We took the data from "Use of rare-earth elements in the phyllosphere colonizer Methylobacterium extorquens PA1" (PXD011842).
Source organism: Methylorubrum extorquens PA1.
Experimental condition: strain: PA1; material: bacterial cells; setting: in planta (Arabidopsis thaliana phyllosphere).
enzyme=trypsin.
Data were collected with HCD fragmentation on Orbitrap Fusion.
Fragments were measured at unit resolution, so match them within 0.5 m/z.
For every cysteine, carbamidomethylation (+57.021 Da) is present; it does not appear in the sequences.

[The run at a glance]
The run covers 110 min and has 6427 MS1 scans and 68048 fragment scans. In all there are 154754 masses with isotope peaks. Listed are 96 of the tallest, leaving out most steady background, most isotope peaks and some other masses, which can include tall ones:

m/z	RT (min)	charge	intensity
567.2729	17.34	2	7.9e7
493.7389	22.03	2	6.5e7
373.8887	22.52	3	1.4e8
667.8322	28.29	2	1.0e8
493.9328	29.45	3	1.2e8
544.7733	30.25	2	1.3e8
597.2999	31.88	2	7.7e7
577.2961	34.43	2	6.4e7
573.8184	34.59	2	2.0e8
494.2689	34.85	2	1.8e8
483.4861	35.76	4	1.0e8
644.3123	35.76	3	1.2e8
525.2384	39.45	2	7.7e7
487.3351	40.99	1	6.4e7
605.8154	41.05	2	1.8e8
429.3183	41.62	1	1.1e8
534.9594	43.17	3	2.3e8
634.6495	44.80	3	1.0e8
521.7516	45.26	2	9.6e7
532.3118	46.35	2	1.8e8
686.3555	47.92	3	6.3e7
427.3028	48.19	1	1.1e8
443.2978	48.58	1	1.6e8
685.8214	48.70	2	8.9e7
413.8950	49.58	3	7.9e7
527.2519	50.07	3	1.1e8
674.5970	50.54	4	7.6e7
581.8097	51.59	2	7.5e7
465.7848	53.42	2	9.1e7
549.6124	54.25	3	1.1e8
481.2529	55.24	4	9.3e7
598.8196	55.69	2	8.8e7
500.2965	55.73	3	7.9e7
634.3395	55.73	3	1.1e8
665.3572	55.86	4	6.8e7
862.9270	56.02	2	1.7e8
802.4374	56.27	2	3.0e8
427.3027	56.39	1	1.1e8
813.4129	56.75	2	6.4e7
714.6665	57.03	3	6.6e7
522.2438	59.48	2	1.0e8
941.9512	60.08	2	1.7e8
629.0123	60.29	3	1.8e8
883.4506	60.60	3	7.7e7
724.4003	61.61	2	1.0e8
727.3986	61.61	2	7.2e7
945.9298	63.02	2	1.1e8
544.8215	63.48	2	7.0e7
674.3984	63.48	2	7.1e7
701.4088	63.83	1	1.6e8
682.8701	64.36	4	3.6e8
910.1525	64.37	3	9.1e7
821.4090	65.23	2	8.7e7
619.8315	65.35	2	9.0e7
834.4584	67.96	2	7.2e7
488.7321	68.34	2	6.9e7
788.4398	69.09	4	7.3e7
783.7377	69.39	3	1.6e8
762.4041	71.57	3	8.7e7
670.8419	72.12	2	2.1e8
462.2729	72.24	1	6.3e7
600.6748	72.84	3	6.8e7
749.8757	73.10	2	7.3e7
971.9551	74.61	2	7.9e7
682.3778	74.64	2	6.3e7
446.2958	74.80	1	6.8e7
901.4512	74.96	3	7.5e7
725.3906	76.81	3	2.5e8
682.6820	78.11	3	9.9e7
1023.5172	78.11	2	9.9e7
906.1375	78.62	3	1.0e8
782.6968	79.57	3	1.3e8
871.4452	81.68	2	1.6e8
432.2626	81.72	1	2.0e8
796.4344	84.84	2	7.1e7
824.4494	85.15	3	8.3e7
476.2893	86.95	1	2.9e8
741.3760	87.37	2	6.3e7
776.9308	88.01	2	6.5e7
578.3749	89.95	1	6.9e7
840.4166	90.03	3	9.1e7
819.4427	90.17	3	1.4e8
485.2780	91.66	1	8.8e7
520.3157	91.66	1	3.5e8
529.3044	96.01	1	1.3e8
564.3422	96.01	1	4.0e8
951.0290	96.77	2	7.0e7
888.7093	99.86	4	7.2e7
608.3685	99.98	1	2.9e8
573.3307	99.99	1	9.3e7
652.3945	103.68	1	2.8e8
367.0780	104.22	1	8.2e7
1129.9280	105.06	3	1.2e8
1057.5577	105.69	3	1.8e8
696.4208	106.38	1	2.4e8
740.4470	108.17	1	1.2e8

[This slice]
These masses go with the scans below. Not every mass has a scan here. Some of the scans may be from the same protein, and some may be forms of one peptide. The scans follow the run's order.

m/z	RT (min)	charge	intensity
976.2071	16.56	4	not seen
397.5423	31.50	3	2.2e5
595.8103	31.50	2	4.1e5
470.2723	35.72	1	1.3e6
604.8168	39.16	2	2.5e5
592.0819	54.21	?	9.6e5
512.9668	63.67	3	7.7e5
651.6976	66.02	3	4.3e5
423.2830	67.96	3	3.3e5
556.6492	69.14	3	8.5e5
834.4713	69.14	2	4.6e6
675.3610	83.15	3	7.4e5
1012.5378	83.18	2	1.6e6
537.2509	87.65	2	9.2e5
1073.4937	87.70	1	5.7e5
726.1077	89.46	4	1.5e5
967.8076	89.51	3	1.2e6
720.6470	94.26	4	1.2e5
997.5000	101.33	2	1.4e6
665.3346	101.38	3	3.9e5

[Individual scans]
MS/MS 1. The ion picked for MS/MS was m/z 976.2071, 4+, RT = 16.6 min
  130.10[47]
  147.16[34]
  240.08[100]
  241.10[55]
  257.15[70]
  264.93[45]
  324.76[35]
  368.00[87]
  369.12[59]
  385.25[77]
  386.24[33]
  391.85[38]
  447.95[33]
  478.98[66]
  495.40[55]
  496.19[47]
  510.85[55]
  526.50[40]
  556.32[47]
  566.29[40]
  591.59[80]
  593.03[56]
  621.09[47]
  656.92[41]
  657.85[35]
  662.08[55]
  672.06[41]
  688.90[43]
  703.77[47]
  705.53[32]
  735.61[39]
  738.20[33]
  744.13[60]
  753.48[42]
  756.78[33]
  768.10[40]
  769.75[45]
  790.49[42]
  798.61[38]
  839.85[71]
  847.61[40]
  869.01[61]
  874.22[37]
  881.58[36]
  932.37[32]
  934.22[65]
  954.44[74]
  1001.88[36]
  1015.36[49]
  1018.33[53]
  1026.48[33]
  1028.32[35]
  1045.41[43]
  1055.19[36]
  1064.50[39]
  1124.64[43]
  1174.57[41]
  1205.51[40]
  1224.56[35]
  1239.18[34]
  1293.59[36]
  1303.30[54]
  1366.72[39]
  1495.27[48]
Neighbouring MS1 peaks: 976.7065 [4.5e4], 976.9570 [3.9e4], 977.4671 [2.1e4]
Match: none found

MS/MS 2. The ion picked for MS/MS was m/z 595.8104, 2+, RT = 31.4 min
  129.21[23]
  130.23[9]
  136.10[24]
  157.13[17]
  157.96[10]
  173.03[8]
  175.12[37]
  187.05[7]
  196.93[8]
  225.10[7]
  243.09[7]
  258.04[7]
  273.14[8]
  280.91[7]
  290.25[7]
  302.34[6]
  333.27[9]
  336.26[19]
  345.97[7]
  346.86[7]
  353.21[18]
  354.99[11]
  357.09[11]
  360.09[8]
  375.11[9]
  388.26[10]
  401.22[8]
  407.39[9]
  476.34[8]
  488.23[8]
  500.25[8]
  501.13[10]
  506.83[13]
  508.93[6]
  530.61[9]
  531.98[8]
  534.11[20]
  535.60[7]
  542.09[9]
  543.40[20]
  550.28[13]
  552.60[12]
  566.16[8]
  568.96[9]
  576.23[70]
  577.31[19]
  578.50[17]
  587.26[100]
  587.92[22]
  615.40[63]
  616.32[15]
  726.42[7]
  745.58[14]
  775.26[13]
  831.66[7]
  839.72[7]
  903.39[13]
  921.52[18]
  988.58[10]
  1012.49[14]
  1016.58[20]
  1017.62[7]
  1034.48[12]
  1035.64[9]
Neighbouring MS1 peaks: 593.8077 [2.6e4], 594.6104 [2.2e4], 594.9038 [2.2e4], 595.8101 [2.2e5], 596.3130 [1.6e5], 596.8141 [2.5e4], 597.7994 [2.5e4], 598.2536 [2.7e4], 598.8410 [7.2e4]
Match: RLMVDCQLR, 0.99
Peak annotations:
mz,ion
576.23,y4
615.40,b5
175.12,y1
129.21,a1
1016.58,b8
577.31,y4 iso1
921.52,y7
157.13,y1-H2O
616.32,b5 iso1
903.39,b7
775.26,b6
1034.48,y8
1035.64,y8 iso1
500.25,b4
401.22,b3

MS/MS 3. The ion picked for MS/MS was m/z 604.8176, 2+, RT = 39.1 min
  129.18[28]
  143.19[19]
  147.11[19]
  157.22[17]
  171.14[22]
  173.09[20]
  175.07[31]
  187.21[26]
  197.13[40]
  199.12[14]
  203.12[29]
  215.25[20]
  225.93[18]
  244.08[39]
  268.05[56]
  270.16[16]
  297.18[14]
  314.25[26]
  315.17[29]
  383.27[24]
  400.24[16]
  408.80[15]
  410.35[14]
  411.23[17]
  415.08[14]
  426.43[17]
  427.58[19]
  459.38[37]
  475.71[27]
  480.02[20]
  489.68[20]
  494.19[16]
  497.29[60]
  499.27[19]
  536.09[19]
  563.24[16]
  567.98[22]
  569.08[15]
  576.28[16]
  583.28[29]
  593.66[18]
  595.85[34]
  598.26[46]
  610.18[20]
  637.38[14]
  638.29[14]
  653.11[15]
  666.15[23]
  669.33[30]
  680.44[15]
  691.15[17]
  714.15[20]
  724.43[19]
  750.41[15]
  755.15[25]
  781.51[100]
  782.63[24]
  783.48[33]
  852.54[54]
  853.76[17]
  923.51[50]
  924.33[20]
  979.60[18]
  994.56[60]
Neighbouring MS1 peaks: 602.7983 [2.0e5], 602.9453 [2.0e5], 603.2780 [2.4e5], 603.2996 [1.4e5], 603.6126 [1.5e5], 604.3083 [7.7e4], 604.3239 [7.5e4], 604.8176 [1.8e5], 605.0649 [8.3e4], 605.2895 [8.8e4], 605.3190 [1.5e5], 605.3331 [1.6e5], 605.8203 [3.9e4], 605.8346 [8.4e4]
Match: ITAAAGSTFVDR, 0.99
Peak annotations:
mz,ion
781.51,y7
994.56,y10
852.54,y8
923.51,y9
197.13,b2-H2O
595.85,precursor-H2O²⁺
175.07,y1
187.21,a2
782.63,y7 iso1
924.33,y9 iso1
215.25,b2
724.43,y6
157.22,y1-H2O
400.24,a5
410.35,b5-H2O
637.38,y5

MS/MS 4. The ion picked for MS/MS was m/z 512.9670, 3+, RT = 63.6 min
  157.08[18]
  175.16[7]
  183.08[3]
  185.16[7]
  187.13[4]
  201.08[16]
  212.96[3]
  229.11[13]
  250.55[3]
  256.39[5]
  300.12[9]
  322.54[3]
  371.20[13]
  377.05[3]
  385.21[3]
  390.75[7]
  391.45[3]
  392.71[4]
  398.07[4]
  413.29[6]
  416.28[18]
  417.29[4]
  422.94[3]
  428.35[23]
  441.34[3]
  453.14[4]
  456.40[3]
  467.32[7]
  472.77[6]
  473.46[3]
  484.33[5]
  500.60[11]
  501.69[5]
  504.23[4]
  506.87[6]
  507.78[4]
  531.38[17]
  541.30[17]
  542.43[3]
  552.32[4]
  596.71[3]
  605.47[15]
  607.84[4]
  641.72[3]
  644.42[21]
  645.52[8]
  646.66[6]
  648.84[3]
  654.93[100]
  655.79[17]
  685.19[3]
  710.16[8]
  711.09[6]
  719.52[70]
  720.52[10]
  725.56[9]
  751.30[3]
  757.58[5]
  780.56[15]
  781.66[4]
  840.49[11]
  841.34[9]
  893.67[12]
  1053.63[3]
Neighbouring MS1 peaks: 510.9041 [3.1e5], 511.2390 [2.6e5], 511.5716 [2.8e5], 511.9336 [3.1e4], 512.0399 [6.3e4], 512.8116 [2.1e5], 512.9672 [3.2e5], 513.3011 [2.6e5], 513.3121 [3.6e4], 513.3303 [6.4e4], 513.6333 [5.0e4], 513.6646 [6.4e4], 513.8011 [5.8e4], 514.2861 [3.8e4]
Match: VEVRPQALLDQLR, 0.99
Peak annotations:
mz,ion
654.93,y11²⁺
719.52,y12²⁺
644.42,y5
157.08,y1-H2O
416.28,y3
531.38,y4
201.08,a2
780.56,b7
605.47,y10²⁺
229.11,b2
893.67,b8
300.12,a3
645.52,y5 iso1
390.75,b7²⁺
175.16,y1
467.32,b4-NH3
484.33,b4
757.58,y6
781.66,b7 iso1
417.29,y3 iso1
1053.63,y9

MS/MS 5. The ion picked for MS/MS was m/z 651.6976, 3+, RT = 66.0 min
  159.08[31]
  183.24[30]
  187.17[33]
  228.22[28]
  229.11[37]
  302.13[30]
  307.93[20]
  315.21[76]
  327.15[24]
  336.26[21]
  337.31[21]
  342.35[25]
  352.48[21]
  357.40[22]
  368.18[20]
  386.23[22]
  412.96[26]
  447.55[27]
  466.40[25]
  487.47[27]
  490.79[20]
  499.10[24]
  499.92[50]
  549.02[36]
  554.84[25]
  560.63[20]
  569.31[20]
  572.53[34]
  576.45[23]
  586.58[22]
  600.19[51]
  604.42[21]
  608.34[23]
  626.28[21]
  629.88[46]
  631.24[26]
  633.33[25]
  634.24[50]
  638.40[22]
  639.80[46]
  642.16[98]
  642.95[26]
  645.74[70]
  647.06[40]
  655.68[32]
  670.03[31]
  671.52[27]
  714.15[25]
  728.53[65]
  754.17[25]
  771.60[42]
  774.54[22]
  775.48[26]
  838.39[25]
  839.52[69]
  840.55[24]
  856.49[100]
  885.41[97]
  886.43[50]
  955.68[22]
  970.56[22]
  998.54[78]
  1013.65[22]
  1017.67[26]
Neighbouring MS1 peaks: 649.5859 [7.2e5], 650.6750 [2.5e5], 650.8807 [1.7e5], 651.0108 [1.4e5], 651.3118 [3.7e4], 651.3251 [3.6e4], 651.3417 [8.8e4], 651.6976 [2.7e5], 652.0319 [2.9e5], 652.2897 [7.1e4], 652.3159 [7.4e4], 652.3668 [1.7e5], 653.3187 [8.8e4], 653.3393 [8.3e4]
Match: ERLGDTVNLVQGALTAPAK, 0.99
Peak annotations:
mz,ion
856.49,y9
642.16,b12²⁺
885.41,b8
998.54,b9
315.21,y3
645.74,precursor-H2O³⁺
728.53,y8
499.92,b9²⁺
886.43,b8 iso1
229.11,b4²⁺
671.52,y7
775.48,b15-H2O²⁺
386.23,y4
955.68,y10
336.26,y7²⁺
604.42,b11-H2O²⁺
490.79,b9-H2O²⁺

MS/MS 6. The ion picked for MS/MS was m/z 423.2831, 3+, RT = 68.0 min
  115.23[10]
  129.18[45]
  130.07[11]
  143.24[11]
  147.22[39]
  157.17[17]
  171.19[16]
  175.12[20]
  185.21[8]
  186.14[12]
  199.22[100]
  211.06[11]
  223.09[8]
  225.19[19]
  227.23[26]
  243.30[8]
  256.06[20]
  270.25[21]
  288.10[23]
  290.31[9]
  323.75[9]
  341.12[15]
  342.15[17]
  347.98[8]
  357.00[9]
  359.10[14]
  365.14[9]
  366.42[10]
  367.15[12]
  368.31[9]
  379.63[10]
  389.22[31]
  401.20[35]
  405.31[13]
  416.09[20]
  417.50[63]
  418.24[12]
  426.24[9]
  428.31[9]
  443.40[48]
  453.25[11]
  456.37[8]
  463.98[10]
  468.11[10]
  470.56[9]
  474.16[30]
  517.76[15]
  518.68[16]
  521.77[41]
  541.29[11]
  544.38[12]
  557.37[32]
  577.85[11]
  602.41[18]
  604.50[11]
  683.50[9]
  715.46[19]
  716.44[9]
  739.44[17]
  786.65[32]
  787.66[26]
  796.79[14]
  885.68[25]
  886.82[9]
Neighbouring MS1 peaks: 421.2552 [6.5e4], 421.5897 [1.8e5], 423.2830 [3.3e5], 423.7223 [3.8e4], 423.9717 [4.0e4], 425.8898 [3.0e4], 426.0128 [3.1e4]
Match: LLGVVALKDIVK, 0.99
Peak annotations:
mz,ion
199.22,a2
417.50,precursor-H2O³⁺
443.40,y8²⁺
129.18,y1-H2O
521.77,y10²⁺
147.22,y1
786.65,y7
474.16,y4
227.23,b2
885.68,y8
715.46,y6
602.41,y5
577.85,y11²⁺
716.44,y6 iso1
886.82,y8 iso1
456.37,y4-H2O

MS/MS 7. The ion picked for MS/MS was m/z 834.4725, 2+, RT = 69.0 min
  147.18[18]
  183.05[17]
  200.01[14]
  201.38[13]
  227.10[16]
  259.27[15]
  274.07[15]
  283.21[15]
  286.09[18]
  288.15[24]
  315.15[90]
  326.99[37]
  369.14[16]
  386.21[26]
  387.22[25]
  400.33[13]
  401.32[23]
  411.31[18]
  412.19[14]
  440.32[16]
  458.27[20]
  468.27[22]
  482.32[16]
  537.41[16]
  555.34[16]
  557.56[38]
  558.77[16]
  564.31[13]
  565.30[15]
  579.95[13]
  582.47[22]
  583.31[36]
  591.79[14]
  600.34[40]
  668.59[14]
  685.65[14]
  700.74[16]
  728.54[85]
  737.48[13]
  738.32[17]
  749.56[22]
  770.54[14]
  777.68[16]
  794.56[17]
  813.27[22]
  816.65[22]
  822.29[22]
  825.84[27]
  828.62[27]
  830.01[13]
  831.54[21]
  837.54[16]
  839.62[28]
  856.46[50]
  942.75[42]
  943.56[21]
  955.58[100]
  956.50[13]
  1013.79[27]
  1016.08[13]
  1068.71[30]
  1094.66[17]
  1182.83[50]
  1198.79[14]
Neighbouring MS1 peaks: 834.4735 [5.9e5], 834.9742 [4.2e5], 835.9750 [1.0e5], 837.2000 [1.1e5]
Compared with scan 5, the neutral mass is about 285.14 Da lighter. Shared peaks include that scan's y3, y4, y8, y9 and y10.
Match: LGDTVNLVQGALTAPAK, 0.99
Peak annotations:
mz,ion
955.58,y10
315.15,y3
728.54,y8
856.46,y9
1182.83,y12
600.34,b6 or y6
1068.71,y11 or b11
825.84,precursor-H2O²⁺
386.21,y4
749.56,y15²⁺
468.27,b5-H2O
582.47,y6-H2O or b6-H2O
458.27,a5
286.09,b3
147.18,y1
794.56,b8-H2O
369.14,b4-H2O
956.50,y10 iso1

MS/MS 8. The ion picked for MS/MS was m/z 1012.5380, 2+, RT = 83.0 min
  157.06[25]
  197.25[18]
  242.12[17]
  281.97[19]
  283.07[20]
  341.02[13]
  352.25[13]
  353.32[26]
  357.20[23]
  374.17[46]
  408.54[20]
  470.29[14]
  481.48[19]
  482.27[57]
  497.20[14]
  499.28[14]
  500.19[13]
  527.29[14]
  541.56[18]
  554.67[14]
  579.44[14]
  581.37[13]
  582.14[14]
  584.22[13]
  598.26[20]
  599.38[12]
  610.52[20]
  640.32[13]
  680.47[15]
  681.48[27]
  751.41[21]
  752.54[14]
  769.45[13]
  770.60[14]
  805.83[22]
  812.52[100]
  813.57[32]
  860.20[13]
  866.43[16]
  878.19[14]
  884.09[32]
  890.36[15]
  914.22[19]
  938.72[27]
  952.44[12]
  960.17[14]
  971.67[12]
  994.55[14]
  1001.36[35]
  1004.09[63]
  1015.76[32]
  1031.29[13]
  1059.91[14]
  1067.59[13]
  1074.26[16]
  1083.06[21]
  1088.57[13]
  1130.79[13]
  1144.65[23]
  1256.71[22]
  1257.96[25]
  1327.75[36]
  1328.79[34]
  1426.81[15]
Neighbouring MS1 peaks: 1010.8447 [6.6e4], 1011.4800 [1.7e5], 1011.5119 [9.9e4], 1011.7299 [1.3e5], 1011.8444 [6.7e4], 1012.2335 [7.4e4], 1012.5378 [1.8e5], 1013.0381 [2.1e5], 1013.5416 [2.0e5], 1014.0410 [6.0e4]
Match: QLGAEVVALESDPDLIGAAR, 0.90
Peak annotations:
mz,ion
812.52,y8
482.27,b5-NH3
374.17,y4
1327.75,y13
1328.79,y13 iso1
813.57,y8 iso1
353.32,b4-NH3
157.06,y1-H2O
357.20,y4-NH3
1256.71,y12
751.41,b8-NH3
598.26,b6
242.12,b2
680.47,b7-NH3
1426.81,y14
470.29,y5-NH3
499.28,b5
581.37,b6-NH3
352.25,b4-H2O

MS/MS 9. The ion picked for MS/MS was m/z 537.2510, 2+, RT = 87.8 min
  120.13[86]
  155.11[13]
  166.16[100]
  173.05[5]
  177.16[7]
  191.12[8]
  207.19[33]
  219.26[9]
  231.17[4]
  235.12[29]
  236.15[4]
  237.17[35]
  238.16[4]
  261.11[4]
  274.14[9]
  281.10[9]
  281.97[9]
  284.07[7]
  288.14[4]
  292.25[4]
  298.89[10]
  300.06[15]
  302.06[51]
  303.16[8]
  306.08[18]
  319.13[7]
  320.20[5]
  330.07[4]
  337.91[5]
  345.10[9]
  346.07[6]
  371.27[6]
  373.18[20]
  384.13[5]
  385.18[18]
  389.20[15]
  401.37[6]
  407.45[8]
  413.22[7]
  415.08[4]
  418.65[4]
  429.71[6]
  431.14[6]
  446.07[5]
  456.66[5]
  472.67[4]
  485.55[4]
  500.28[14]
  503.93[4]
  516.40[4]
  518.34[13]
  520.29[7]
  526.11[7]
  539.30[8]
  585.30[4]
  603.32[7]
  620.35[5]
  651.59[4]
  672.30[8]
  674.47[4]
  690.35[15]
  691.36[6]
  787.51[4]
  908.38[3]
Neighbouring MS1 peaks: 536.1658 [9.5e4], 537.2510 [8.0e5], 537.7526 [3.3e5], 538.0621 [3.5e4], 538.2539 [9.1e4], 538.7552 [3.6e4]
Match: SFATEPGFAF, 0.99
Peak annotations:
mz,ion
166.16,y1
120.13,Imm-F
237.17,y2
207.19,a2
235.12,b2
306.08,b3
389.20,b4-H2O
690.35,b7
518.34,b5-H2O
672.30,b7-H2O
520.29,y5-H2O
691.36,b7 iso1
384.13,y3
288.14,b3-H2O
908.38,b9

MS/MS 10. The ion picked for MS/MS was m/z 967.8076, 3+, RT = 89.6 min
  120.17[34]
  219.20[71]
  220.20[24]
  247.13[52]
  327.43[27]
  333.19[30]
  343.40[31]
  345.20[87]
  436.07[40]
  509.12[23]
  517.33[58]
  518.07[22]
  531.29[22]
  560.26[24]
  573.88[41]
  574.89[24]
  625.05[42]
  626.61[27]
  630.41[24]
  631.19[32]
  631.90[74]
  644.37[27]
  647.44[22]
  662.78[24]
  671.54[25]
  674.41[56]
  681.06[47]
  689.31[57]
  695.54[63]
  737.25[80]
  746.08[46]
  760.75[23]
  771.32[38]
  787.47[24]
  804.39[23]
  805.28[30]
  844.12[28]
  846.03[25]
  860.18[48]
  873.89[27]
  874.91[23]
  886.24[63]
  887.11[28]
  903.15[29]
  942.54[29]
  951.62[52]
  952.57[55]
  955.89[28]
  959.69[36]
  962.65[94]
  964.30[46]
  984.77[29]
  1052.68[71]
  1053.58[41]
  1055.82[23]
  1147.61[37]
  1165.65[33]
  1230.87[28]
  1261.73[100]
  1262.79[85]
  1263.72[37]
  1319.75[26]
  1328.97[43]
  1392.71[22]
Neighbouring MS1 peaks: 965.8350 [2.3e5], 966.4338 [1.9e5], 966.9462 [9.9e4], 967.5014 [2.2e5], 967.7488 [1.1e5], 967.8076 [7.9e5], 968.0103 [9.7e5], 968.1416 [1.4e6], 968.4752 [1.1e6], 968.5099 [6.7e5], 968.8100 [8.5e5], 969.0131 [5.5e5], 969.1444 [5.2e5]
Match: FVPPGREDFAYIDQTLTFDTGADGIR, 0.90
Peak annotations:
mz,ion
345.20,y3
1052.68,y10
219.20,a2
689.31,y7
247.13,b2
951.62,y9
1053.58,y10 iso1
120.17,Imm-F
1165.65,y11
804.39,y8
1392.71,b12
531.29,y5

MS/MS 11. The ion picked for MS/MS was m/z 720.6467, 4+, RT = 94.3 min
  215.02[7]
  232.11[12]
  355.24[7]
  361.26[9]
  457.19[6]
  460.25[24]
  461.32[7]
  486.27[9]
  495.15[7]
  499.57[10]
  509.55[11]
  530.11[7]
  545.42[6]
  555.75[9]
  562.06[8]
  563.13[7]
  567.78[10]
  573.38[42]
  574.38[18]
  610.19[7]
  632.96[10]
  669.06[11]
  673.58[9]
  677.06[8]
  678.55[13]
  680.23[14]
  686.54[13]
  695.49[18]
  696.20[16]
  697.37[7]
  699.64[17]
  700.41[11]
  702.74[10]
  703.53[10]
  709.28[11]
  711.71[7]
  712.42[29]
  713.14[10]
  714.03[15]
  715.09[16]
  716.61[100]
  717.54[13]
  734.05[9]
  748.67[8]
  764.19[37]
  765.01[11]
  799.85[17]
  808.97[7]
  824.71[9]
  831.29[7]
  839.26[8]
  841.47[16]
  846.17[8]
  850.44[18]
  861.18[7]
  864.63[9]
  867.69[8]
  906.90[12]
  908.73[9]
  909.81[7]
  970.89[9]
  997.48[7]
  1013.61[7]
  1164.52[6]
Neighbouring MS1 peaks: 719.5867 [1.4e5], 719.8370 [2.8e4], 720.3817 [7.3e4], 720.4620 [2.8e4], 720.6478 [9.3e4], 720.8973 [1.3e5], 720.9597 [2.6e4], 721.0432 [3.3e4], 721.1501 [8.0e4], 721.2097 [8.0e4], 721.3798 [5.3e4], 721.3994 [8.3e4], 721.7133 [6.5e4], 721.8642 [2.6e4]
Match: LGDTVNLVQGALTAPAKGGPFDAILVEGR, 0.98
Peak annotations:
mz,ion
573.38,y5
764.19,y15²⁺
460.25,y4
850.44,y17²⁺
574.38,y5 iso1
799.85,y16²⁺
686.54,y6
232.11,y2
906.90,y18²⁺
970.89,y20²⁺
486.27,b5
361.26,y3
461.32,y4 iso1
997.48,b10
1164.52,b12-NH3

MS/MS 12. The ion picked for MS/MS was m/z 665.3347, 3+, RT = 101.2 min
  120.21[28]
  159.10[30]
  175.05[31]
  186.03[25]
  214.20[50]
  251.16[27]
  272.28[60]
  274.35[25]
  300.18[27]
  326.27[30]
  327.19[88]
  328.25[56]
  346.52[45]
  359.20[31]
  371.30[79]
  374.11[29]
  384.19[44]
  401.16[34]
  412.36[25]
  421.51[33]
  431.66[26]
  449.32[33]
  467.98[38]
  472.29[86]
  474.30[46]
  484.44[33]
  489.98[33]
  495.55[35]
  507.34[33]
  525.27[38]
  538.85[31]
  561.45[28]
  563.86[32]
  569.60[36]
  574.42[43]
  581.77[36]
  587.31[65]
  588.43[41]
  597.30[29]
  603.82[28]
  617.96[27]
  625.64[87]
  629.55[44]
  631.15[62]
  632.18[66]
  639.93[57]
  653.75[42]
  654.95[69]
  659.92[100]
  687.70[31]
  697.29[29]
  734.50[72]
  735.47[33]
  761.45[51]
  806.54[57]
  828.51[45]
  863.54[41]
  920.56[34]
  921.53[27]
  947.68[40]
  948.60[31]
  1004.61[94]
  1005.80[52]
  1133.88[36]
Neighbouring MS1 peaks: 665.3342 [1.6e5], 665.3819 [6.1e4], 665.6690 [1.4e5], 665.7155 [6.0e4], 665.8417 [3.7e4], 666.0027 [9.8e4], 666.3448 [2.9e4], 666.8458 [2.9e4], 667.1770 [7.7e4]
Match: TFDVNDVAVLDAFDTVPR, 0.90
Peak annotations:
mz,ion
472.29,y4
371.30,y3
734.50,y6
587.31,y5
631.15,b12²⁺
272.28,y2
920.56,y8
735.47,y6 iso1
175.05,y1
120.21,Imm-F
431.66,b8²⁺
186.03,y3²⁺

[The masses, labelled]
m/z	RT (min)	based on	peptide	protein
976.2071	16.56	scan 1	no label	-
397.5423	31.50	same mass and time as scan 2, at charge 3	RLMVDCQLR	Protein-L-isoaspartate O-methyltransferase (B7KUY7)
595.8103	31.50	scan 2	RLMVDCQLR	Protein-L-isoaspartate O-methyltransferase (B7KUY7)
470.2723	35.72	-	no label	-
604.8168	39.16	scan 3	ITAAAGSTFVDR	kdpB
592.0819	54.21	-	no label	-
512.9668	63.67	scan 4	VEVRPQALLDQLR	Protein-L-isoaspartate O-methyltransferase (B7KUY7)
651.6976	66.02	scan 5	ERLGDTVNLVQGALTAPAK	Protein-L-isoaspartate O-methyltransferase (B7KUY7)
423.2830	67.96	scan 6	LLGVVALKDIVK	kdpB
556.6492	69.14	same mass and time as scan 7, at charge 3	LGDTVNLVQGALTAPAK	Protein-L-isoaspartate O-methyltransferase (B7KUY7)
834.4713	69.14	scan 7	LGDTVNLVQGALTAPAK	Protein-L-isoaspartate O-methyltransferase (B7KUY7)
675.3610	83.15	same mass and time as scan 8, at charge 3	QLGAEVVALESDPDLIGAAR	Protein-L-isoaspartate O-methyltransferase (B7KUY7)
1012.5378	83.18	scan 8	QLGAEVVALESDPDLIGAAR	Protein-L-isoaspartate O-methyltransferase (B7KUY7)
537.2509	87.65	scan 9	SFATEPGFAF	Protein-L-isoaspartate O-methyltransferase (B7KUY7)
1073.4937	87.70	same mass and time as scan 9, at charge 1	SFATEPGFAF	Protein-L-isoaspartate O-methyltransferase (B7KUY7)
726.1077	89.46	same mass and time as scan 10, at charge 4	FVPPGREDFAYIDQTLTFDTGADGIR	Protein-L-isoaspartate O-methyltransferase (B7KUY7)
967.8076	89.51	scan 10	FVPPGREDFAYIDQTLTFDTGADGIR	Protein-L-isoaspartate O-methyltransferase (B7KUY7)
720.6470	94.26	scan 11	LGDTVNLVQGALTAPAKGGPFDAILVEGR	Protein-L-isoaspartate O-methyltransferase (B7KUY7)
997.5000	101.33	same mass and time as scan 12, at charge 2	TFDVNDVAVLDAFDTVPR	Protein-L-isoaspartate O-methyltransferase (B7KUY7)
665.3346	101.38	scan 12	TFDVNDVAVLDAFDTVPR	Protein-L-isoaspartate O-methyltransferase (B7KUY7)

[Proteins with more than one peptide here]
- Scans 2, 4, 5, 7, 8, 9, 10, 11 and 12: 9 peptides of Protein-L-isoaspartate O-methyltransferase (Mchl_5162, B7KUY7, Methylorubrum extorquens). These scans cover residues 9-35, 38-63, 102-165 and 207-216 of its 216 residues.
- Scans 3 and 6: 2 peptides of Potassium-transporting ATPase ATP-binding subunit (kdpB, A0A1S1P1T6, Methylorubrum extorquens). These scans cover residues 188-199 and 453-464 of its 696 residues.